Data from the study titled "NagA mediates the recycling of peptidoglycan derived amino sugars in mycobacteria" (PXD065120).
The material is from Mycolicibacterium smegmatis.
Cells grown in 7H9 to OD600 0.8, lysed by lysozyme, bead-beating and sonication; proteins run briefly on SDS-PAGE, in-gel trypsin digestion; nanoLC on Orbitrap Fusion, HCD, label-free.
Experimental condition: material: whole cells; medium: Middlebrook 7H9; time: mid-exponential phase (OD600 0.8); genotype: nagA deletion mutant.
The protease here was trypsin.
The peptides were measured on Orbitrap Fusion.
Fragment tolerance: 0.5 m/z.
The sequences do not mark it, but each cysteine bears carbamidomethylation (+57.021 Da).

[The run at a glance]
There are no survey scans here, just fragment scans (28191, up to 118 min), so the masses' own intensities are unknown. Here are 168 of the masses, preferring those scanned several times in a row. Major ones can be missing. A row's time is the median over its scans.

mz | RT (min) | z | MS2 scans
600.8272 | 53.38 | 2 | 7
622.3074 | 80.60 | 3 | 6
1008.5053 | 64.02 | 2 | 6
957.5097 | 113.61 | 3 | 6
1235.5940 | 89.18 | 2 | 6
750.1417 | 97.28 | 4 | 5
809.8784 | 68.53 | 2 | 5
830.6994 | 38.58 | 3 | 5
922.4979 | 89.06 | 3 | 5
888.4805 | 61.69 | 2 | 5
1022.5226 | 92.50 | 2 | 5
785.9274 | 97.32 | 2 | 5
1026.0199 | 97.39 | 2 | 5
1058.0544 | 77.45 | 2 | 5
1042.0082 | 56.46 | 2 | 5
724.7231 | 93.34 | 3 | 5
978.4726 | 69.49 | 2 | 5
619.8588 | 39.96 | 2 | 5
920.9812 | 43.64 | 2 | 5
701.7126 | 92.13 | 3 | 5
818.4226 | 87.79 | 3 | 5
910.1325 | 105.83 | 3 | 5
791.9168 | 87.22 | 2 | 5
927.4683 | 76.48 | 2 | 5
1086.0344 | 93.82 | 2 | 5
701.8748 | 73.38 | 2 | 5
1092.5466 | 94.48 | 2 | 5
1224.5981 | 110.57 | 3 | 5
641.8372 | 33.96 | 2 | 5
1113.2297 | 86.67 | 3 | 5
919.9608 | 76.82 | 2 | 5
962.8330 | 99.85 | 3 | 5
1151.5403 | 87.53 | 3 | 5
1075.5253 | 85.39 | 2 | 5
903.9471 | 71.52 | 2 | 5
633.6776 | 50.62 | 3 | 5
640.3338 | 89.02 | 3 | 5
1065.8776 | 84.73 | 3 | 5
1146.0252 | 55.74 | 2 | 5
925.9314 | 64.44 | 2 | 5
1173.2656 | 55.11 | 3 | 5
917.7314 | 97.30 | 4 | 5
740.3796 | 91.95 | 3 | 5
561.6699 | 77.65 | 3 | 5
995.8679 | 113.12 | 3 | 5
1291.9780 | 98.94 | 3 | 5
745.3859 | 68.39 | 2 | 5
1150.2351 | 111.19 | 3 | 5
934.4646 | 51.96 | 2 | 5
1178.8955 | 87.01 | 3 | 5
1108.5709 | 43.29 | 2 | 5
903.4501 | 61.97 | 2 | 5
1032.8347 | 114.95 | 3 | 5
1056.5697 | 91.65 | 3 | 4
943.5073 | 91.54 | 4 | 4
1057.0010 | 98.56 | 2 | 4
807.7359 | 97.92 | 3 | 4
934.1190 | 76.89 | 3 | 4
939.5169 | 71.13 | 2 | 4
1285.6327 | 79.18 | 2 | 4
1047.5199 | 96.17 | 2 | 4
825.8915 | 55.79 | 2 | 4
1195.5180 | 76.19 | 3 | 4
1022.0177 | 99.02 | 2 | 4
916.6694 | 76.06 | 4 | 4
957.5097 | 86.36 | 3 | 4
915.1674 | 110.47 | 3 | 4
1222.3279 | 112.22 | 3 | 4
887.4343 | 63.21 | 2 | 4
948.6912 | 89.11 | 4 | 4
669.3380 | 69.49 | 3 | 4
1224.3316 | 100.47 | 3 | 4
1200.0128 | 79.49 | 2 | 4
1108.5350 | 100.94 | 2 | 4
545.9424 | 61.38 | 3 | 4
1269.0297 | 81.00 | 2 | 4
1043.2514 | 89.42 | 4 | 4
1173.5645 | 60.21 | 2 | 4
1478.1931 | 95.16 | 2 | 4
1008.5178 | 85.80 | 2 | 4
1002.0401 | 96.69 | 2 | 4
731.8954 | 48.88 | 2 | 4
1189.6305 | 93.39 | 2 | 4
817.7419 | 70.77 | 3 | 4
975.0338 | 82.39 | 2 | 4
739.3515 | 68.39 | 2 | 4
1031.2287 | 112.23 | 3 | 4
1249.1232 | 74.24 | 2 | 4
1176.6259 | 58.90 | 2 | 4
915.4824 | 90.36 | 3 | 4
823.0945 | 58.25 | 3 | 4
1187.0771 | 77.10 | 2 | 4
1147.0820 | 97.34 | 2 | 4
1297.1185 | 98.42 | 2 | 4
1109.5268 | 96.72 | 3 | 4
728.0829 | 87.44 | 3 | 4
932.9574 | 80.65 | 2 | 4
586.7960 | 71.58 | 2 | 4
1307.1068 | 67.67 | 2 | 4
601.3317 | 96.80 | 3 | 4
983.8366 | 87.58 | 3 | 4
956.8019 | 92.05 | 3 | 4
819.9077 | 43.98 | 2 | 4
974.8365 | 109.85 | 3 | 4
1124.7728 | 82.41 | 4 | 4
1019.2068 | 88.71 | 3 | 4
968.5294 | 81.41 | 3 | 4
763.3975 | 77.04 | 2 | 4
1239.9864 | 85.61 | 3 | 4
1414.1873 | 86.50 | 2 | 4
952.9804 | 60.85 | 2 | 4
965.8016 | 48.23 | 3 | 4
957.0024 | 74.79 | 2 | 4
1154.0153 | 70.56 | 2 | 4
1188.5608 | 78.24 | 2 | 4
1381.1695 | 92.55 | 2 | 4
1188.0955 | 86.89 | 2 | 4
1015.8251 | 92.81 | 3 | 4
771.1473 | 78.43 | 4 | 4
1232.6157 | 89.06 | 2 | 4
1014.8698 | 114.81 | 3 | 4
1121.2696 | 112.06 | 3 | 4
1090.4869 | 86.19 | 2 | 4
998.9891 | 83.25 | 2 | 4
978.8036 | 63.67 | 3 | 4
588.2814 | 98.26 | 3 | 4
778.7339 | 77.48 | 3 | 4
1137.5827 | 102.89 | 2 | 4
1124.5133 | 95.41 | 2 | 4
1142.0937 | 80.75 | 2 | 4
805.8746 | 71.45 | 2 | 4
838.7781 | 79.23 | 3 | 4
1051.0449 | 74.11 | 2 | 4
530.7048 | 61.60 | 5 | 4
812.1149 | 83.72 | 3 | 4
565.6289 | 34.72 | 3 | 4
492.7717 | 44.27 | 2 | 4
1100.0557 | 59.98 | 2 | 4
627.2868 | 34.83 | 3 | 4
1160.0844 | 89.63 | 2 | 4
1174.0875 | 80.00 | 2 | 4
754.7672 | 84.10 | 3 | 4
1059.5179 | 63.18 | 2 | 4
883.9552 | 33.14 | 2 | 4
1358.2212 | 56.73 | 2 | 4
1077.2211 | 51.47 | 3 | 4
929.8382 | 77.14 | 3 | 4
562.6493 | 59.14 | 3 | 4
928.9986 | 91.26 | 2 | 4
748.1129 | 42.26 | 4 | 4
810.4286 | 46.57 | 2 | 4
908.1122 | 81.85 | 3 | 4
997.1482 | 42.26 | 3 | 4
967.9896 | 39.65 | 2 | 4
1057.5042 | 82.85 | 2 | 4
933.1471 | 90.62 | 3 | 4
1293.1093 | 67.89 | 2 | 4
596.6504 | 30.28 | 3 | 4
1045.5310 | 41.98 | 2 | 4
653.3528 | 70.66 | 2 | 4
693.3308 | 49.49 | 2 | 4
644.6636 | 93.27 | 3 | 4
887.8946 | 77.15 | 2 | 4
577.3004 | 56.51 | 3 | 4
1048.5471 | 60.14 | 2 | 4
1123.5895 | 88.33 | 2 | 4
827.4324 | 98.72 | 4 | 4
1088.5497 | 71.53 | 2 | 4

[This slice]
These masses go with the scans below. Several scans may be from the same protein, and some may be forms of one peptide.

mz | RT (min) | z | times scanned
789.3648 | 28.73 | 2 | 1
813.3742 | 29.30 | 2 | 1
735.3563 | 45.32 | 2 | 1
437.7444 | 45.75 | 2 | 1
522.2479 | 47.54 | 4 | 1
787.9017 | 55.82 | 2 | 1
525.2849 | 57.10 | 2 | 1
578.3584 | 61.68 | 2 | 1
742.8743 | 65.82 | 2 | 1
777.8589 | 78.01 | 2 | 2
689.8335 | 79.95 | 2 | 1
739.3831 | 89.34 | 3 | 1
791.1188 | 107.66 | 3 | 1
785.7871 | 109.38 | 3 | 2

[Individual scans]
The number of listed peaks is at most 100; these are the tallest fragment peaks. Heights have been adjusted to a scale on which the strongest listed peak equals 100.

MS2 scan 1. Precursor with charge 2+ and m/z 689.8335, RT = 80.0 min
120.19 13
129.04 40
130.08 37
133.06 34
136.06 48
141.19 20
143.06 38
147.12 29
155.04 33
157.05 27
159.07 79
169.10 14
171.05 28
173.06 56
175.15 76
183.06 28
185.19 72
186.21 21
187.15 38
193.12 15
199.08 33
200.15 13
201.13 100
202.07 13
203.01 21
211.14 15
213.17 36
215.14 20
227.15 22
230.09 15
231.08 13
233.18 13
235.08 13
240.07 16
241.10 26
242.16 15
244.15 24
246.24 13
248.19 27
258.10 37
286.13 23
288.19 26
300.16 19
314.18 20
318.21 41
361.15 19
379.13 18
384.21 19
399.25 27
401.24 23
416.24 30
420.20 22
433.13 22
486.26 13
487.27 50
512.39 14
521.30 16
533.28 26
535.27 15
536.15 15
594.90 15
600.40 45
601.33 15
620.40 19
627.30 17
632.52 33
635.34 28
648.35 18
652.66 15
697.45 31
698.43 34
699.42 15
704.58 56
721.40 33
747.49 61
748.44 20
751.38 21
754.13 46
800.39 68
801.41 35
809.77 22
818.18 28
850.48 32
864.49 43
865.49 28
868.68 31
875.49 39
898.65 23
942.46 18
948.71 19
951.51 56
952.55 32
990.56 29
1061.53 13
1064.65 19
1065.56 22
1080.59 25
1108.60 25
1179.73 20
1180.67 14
Sequence: SDDADQFLAQLR
Estimated probability: 99%
Matched peaks: 120.19: immonium F, 175.15: y1, 203.01: b2, 288.19: y2, 300.16: b3-H2O, 318.21: b3, 361.15: a4, 399.25: y3-NH3, 416.24: y3, 486.26: b5-H2O, 487.27: y4, 600.40: y5, 601.33: y5 isotope, 747.49: y6, 748.44: y6 isotope, 875.49: y7, 990.56: y8, 1061.53: y9

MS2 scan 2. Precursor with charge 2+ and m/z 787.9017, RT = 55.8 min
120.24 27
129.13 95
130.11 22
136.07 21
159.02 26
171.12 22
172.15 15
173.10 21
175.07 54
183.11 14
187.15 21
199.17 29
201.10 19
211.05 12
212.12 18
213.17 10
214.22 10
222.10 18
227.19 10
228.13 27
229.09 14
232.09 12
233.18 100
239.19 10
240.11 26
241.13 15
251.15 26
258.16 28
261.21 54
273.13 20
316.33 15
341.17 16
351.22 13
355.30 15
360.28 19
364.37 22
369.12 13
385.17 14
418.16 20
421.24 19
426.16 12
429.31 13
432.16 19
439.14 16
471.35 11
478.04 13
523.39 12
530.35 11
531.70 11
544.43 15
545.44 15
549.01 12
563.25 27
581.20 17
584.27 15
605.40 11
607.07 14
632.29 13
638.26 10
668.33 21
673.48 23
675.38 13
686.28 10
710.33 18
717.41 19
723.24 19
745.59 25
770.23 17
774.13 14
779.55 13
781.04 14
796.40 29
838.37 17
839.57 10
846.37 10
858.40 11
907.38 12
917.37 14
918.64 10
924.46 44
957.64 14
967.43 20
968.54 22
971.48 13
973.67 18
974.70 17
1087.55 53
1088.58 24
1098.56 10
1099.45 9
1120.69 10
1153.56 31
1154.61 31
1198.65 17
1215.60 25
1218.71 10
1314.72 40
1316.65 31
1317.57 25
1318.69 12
Sequence: FIVQYQQSYSGVR
Estimated probability: 99%
Matched peaks: 136.07: immonium Y, 175.07: y1, 233.18: a2, 261.21: b2, 360.28: b3, 418.16: y4, 471.35: b4-NH3, 544.43: y9^2+, 581.20: y5, 668.33: y6, 796.40: y7, 924.46: y8, 1087.55: y9, 1088.58: y9 isotope, 1215.60: y10, 1314.72: y11

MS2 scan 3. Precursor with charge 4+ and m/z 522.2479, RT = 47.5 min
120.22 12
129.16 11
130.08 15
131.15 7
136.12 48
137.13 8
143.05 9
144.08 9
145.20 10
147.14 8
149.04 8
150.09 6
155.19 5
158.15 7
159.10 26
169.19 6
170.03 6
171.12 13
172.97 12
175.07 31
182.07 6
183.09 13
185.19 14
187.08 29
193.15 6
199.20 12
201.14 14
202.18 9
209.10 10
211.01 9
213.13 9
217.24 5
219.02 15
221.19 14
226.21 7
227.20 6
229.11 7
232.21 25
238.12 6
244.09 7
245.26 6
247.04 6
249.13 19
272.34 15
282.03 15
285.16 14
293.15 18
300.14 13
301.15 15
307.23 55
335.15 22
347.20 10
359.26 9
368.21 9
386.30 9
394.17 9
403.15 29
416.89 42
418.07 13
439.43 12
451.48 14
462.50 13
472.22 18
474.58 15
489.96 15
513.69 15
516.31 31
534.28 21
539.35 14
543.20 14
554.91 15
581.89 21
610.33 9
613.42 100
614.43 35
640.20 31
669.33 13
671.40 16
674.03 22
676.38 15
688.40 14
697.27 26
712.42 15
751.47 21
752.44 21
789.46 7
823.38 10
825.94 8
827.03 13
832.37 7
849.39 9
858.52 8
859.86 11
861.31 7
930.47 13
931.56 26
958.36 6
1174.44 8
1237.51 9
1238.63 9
Sequence: FDRDYYM(+15.99)TEHVPLVER
Estimated probability: 99%
Matched peaks: 136.12: immonium Y, 158.15: y1-NH3, 175.07: y1, 307.23: y5^2+, 403.15: y3, 489.96: y8^2+, 516.31: y4, 534.28: b4, 554.91: b8^2+, 610.33: b9-H2O^2+, 613.42: y5, 614.43: y5 isotope, 669.33: a5, 697.27: b5, 712.42: y6, 849.39: y7, 1237.51: b9, 1238.63: b9 isotope

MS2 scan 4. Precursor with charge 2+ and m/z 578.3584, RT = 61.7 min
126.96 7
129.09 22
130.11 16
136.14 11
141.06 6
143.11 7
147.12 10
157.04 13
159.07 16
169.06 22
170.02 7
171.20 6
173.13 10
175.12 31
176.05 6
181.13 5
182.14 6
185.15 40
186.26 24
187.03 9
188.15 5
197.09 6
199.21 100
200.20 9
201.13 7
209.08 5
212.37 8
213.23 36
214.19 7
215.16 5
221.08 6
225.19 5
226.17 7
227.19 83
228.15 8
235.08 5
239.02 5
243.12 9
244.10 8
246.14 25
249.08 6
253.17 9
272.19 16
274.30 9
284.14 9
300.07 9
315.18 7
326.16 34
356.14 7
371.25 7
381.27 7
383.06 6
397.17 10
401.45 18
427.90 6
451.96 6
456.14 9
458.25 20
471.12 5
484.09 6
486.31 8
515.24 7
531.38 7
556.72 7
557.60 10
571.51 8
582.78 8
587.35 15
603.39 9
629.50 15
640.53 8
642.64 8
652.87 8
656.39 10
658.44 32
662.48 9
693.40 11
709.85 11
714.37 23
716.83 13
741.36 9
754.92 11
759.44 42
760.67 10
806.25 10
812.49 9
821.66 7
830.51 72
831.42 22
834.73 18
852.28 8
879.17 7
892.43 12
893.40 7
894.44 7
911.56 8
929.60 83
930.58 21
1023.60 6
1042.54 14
Sequence: ILVATAEVLAR
Estimated probability: 99%
Matched peaks: 157.04: y1-H2O, 175.12: y1, 199.21: a2, 209.08: b2-H2O, 227.19: b2, 246.14: y2, 326.16: b3, 397.17: b4, 458.25: y4, 587.35: y5, 658.44: y6, 759.44: y7, 812.49: y8-H2O, 830.51: y8, 831.42: y8 isotope, 911.56: y9-H2O, 929.60: y9, 930.58: y9 isotope, 1042.54: y10

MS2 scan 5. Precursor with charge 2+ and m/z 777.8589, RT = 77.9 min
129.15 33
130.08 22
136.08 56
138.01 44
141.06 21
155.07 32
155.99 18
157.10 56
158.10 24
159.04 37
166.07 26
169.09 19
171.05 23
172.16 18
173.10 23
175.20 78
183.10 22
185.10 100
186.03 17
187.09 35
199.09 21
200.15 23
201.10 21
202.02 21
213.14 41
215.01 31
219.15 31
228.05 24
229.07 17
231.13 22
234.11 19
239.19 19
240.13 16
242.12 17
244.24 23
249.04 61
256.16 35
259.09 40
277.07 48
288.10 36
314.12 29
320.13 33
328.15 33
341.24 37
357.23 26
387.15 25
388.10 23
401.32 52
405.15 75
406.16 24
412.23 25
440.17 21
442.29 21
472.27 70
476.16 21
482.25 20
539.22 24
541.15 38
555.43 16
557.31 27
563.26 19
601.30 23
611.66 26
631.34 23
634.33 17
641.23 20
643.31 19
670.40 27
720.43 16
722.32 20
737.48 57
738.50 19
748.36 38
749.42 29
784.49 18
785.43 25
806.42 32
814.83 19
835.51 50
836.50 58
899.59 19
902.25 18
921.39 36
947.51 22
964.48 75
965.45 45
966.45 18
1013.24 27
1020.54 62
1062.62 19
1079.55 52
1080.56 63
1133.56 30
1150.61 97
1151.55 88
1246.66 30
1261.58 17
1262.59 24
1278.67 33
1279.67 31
Sequence: M(+15.99)EQADESFEALLR
Estimated probability: 99%
Matched peaks: 157.10: y1-H2O, 175.20: y1, 249.04: a2, 259.09: b2-H2O, 277.07: b2, 288.10: y2, 387.15: b3-H2O, 401.32: y3, 405.15: b3, 406.16: b3 isotope, 472.27: y4, 476.16: b4, 563.26: a5, 601.30: y5, 748.36: y6, 835.51: y7, 947.51: y8-NH3, 964.48: y8, 965.45: y8 isotope, 1079.55: y9, 1150.61: y10, 1151.55: y10 isotope, 1261.58: y11-NH3, 1278.67: y11, 1279.67: y11 isotope

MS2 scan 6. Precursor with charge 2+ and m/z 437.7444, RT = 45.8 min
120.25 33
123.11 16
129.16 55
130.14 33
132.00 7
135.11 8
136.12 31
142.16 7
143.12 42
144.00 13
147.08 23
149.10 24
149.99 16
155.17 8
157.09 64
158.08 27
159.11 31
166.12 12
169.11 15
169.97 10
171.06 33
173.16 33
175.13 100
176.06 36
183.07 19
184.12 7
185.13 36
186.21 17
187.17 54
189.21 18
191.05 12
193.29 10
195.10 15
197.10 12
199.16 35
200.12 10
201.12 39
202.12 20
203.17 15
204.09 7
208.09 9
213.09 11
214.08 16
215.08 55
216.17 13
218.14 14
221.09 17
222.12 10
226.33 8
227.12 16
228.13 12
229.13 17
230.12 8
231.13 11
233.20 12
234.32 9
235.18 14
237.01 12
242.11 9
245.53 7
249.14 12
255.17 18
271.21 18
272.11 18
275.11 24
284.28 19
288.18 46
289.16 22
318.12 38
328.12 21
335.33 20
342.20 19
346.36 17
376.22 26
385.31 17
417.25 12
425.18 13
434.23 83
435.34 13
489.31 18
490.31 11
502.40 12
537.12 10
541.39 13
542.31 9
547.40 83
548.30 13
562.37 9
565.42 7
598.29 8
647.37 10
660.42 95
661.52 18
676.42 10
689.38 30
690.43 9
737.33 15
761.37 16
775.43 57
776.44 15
Sequence: VDLLVCR
Estimated probability: 99%
Matched peaks: 157.09: y1-H2O, 175.13: y1, 187.17: a2, 197.10: b2-H2O, 215.08: b2, 328.12: b3, 417.25: y3-NH3, 434.23: y3, 435.34: y3 isotope, 547.40: y4, 548.30: y4 isotope, 660.42: y5, 661.52: y5 isotope, 775.43: y6, 776.44: y6 isotope

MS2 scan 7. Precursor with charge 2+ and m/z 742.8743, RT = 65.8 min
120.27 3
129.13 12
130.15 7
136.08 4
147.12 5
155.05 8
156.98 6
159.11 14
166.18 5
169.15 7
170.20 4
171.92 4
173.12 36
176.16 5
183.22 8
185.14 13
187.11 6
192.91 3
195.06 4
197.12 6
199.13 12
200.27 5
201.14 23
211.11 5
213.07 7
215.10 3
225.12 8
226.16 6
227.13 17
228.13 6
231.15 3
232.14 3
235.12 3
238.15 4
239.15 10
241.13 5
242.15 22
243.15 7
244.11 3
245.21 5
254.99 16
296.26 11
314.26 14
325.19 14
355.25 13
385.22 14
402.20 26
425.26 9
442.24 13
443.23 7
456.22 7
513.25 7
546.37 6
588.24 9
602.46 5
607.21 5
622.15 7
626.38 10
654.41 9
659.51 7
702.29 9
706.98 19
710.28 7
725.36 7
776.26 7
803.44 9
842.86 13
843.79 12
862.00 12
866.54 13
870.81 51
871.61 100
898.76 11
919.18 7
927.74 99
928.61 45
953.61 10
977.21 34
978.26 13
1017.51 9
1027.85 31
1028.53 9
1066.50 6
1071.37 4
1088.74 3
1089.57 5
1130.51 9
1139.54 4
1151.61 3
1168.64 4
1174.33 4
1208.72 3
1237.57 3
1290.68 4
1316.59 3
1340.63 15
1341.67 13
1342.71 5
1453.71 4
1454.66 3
Sequence: GALLLM(+15.99)EDQLAAHS
Estimated probability: 90%
Matched peaks: 129.13: b2, 242.15: b3, 243.15: y2, 296.26: y3-H2O, 314.26: y3, 355.25: b4, 385.22: y4, 626.38: y6, 1017.51: y9, 1130.51: y10

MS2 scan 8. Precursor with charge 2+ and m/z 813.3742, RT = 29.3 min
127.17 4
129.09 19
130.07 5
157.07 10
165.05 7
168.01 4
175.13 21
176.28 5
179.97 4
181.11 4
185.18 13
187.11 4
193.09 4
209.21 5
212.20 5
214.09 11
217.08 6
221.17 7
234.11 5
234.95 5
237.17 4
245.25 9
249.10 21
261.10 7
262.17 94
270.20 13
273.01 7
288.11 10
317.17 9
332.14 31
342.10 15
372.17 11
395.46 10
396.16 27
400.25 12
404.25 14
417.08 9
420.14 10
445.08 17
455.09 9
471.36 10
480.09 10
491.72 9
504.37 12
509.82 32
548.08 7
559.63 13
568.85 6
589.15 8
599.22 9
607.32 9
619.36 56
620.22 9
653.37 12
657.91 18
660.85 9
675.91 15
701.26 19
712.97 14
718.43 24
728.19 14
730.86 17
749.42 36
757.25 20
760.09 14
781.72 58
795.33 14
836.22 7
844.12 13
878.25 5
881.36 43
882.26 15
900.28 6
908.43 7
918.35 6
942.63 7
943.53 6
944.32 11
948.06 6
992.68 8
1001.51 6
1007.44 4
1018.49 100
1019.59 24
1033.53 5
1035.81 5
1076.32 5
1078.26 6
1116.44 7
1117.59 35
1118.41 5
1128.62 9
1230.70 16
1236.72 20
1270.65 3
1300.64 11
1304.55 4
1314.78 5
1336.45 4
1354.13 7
Sequence: TM(+15.99)M(+15.99)LVHYVGNADSR
Estimated probability: 99%
Matched peaks: 157.07: y1-H2O, 175.13: y1, 221.17: a2, 245.25: y2-NH3, 249.10: b2, 262.17: y2, 396.16: b3, 504.37: b8^2+, 509.82: y9^2+, 619.36: y6, 620.22: y6 isotope, 718.43: y7, 881.36: y8, 882.26: y8 isotope, 908.43: b7, 1001.51: y9-NH3, 1007.44: b8, 1018.49: y9, 1019.59: y9 isotope, 1117.59: y10, 1118.41: y10 isotope, 1230.70: y11

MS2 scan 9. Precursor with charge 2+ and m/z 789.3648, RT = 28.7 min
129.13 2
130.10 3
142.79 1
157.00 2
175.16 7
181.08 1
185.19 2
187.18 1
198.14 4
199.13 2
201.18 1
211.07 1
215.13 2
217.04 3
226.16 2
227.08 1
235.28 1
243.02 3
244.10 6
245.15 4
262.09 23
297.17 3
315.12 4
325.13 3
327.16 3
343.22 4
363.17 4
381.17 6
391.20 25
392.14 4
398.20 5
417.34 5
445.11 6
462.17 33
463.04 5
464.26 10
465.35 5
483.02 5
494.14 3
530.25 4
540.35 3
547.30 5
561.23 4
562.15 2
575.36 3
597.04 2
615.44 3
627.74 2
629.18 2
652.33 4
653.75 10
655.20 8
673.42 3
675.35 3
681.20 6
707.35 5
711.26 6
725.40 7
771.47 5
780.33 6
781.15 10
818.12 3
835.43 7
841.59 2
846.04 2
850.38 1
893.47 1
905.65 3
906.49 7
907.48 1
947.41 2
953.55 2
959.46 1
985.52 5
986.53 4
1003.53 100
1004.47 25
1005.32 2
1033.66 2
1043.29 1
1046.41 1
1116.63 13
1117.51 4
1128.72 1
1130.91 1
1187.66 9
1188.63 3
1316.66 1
Sequence: M(+15.99)NEALPAGAGADTSTR
Estimated probability: 99%
Matched peaks: 175.16: y1, 244.10: b2-H2O, 262.09: b2, 391.20: b3, 392.14: b3 isotope, 445.11: b4-NH3, 462.17: b4, 463.04: b4 isotope, 464.26: y4, 547.30: a5, 561.23: y5-H2O, 575.36: b5, 655.20: b6-NH3, 707.35: y7, 725.40: b7-H2O, 835.43: y9, 906.49: y10, 907.48: y10 isotope, 985.52: y11-H2O, 1003.53: y11, 1004.47: y11 isotope, 1116.63: y12, 1117.51: y12 isotope, 1187.66: y13, 1188.63: y13 isotope

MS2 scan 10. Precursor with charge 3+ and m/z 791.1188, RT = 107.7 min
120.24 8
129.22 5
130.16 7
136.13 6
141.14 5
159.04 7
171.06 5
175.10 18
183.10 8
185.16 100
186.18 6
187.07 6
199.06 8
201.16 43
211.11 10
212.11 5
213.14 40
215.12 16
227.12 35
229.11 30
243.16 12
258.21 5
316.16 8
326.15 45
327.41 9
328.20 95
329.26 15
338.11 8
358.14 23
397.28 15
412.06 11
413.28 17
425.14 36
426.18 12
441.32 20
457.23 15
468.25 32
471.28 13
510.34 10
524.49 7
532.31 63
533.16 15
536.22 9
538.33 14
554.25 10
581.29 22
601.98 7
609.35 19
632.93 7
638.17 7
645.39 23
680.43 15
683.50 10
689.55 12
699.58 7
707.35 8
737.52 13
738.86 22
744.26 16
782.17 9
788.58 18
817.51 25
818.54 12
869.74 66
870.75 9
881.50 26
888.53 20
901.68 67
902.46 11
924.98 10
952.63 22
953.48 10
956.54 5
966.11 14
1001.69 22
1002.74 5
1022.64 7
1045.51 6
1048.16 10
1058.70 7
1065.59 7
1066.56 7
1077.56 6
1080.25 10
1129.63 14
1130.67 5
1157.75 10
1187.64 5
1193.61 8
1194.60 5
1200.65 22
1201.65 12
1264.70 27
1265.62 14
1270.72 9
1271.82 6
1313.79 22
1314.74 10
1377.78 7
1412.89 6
Sequence: LVDIEPEVVIAQLAHVIPIM(+15.99)R
Estimated probability: 99%
Matched peaks: 175.10: y1, 185.16: a2, 213.14: b2, 328.20: b3, 413.28: a4, 441.32: b4, 532.31: y4, 533.16: y4 isotope, 554.25: b10^2+, 632.93: y11^2+, 645.39: y5, 689.55: y12^2+, 738.86: y13^2+, 788.58: y14^2+, 881.50: y7, 901.68: y16^2+, 952.63: y8, 953.48: y8 isotope, 966.11: y17^2+, 1022.64: y18^2+, 1065.59: y9, 1080.25: y19^2+, 1129.63: y20^2+, 1193.61: y10, 1194.60: y10 isotope, 1264.70: y11, 1265.62: y11 isotope, 1377.78: y12

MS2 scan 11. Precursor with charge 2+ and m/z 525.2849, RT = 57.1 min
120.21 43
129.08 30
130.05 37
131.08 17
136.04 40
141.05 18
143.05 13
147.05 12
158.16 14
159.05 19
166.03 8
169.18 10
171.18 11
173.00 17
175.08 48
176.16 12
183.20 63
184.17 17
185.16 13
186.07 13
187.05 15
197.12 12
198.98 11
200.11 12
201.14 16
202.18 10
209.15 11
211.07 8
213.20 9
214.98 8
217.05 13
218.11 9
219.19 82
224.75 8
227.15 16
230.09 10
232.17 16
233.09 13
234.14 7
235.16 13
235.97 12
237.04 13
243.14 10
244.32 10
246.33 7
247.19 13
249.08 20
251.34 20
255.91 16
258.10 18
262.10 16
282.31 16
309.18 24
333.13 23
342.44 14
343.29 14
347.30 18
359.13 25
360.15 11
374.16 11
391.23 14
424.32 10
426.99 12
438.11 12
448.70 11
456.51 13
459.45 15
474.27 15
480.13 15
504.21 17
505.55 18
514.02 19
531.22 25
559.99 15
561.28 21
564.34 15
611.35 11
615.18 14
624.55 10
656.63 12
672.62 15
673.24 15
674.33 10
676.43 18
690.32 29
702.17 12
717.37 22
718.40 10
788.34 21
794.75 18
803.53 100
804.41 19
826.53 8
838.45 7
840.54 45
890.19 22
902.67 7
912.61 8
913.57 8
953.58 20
Sequence: FVLESDALR
Estimated probability: 99%
Matched peaks: 175.08: y1, 219.19: a2, 247.19: b2, 359.13: y3, 474.27: y4, 561.28: y5, 673.24: y6-NH3 or b6-H2O, 690.32: y6, 803.53: y7, 804.41: y7 isotope, 902.67: y8

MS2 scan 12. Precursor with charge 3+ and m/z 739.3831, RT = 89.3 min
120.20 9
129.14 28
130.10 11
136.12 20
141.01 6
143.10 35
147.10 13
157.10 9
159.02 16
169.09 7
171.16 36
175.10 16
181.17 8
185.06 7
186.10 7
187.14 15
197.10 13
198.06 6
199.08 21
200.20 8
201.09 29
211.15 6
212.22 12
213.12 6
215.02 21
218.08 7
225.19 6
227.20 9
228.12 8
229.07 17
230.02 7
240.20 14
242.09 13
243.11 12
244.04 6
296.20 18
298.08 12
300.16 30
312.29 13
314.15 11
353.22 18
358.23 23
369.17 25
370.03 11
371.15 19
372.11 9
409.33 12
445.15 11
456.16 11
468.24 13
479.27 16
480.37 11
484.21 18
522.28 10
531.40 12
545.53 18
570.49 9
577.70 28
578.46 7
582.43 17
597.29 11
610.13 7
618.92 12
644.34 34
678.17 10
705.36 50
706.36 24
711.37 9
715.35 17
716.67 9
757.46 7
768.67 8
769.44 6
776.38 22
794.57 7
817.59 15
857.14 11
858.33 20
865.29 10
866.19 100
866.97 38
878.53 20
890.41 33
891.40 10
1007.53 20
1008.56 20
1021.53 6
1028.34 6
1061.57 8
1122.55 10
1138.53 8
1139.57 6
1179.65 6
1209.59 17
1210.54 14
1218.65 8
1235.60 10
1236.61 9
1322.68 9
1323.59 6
Sequence: AVESVPPTLLSTYFEHVNGR
Estimated probability: 99%
Matched peaks: 120.20: immonium F, 136.12: immonium Y, 143.10: a2, 157.10: y1-H2O, 171.16: b2, 175.10: y1, 300.16: b3, 369.17: b4-H2O, 445.15: y4, 468.24: b5-H2O, 545.53: y14^3+, 582.43: y5, 711.37: y6, 817.59: y14^2+, 858.33: y7, 866.19: y15^2+, 1007.53: b10, 1122.55: y9, 1209.59: y10, 1210.54: y10 isotope, 1322.68: y11, 1323.59: y11 isotope

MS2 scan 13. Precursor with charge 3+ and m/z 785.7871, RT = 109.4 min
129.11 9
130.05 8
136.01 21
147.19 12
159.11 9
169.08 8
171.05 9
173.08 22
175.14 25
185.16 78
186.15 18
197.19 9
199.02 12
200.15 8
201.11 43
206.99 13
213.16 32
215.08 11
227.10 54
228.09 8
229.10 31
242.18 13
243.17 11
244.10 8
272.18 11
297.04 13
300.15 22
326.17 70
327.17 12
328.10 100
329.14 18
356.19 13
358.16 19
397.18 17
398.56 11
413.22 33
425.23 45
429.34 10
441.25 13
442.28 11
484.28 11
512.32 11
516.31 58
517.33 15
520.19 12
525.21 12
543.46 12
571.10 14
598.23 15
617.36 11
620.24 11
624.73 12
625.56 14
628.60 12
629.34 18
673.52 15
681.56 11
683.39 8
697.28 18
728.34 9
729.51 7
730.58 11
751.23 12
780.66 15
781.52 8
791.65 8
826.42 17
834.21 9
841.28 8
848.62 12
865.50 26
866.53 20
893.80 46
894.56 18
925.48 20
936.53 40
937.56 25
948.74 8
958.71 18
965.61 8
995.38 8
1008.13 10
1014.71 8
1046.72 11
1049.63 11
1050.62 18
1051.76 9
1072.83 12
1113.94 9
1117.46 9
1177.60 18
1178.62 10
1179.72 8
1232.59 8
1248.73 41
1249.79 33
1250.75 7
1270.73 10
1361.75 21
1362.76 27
Against scan 10, the neutral mass is about 16.00 Da lighter. The peaks in common include scan 10's b2, b3, b4 and y1. Shifted by that mass: scan 10's y4 to 516.31, y5 to 629.34, y7 to 865.50, y8 to 936.53, y9 to 1049.63.
Sequence: LVDIEPEVVIAQLAHVIPIMR
Estimated probability: 99%
Matched peaks: 175.14: y1, 185.16: a2, 213.16: b2, 300.15: a3, 328.10: b3, 441.25: b4, 516.31: y4, 517.33: y4 isotope, 629.34: y5, 681.56: y12^2+, 728.34: y6, 780.66: y14^2+, 865.50: y7, 893.80: y16^2+, 936.53: y8, 937.56: y8 isotope, 1014.71: y18^2+, 1049.63: y9, 1177.60: y10, 1248.73: y11, 1249.79: y11 isotope, 1361.75: y12

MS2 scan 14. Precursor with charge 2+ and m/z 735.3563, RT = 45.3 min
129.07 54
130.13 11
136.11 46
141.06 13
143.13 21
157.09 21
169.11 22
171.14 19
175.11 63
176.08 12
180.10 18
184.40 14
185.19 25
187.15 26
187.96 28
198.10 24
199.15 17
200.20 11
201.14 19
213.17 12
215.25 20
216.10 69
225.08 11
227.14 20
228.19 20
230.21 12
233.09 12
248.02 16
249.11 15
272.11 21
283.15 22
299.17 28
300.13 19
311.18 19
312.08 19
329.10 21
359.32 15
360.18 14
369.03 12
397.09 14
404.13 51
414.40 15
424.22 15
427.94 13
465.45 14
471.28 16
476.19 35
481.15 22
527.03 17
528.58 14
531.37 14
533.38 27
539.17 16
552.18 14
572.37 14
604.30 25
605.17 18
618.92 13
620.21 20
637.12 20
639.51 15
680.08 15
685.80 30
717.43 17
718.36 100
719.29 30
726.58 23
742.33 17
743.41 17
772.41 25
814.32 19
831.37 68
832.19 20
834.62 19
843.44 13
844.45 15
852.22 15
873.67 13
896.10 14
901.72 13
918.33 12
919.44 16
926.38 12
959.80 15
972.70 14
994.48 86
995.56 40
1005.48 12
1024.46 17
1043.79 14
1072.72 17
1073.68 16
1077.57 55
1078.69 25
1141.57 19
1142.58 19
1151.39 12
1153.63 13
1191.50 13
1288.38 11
Sequence: NTLM(+15.99)YLNAETQR
Estimated probability: 99%
Matched peaks: 136.11: immonium Y, 157.09: y1-H2O, 175.11: y1, 198.10: b2-H2O, 216.10: b2, 311.18: b3-H2O, 329.10: b3, 404.13: y3, 476.19: b4, 533.38: y4, 604.30: y5, 718.36: y6, 719.29: y6 isotope, 726.58: p-H2O^2+, 831.37: y7, 832.19: y7 isotope, 919.44: b8-H2O, 994.48: y8, 995.56: y8 isotope, 1141.57: y9

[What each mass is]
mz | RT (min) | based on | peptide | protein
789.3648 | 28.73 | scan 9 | M(+15.99)NEALPAGAGADTSTR | Transcriptional regulator, TetR family protein (A0QVF2)
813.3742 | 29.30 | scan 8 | TM(+15.99)M(+15.99)LVHYVGNADSR | Ethyl tert-butyl ether degradation EthD (A0QWI4)
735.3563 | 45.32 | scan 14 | NTLM(+15.99)YLNAETQR | protein-glutamate O-methyltransferase (I7GED7)
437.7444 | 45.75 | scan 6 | VDLLVCR | protein-glutamate O-methyltransferase (I7GED7)
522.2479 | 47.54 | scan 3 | FDRDYYM(+15.99)TEHVPLVER | Ethyl tert-butyl ether degradation EthD (A0QWI4)
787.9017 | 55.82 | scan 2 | FIVQYQQSYSGVR | Transcriptional regulator, TetR family protein (A0QVF2)
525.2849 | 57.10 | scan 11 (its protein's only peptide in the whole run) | FVLESDALR | GntR-family transcriptional regulator (I7FLX8) (rests on one peptide)
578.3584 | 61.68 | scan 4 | ILVATAEVLAR | Transcriptional regulator, TetR family protein (A0QVF2)
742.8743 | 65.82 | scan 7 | GALLLM(+15.99)EDQLAAHS | protein-glutamate O-methyltransferase (I7GED7)
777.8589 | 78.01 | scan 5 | M(+15.99)EQADESFEALLR | protein-glutamate O-methyltransferase (I7GED7)
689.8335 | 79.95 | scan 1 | SDDADQFLAQLR | Transcriptional regulator, TetR family protein (A0QVF2)
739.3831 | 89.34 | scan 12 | AVESVPPTLLSTYFEHVNGR | protein-glutamate O-methyltransferase (I7GED7)
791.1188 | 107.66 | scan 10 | LVDIEPEVVIAQLAHVIPIM(+15.99)R | Transcriptional regulator, TetR family protein (A0QVF2)
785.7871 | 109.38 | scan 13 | LVDIEPEVVIAQLAHVIPIMR | Transcriptional regulator, TetR family protein (A0QVF2)

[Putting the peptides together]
- Scans 1, 2, 4, 9, 10 and 13: 5 peptides of Transcriptional regulator, TetR family protein (MSMEG_2553, A0QVF2). These scans cover residues 1-16, 19-29, 96-129 and 160-171 of its 182 residues.
- Scans 3 and 8: 2 peptides of Ethyl tert-butyl ether degradation EthD (MSMEG_2953, A0QWI4). These scans cover residues 2-31 of its 106 residues.
- Scans 5, 6, 7, 12 and 14: 5 peptides of protein-glutamate O-methyltransferase (MSMEI_5400, I7GED7). These scans cover residues 38-50, 197-216, 243-261 and 640-653 of its 653 residues.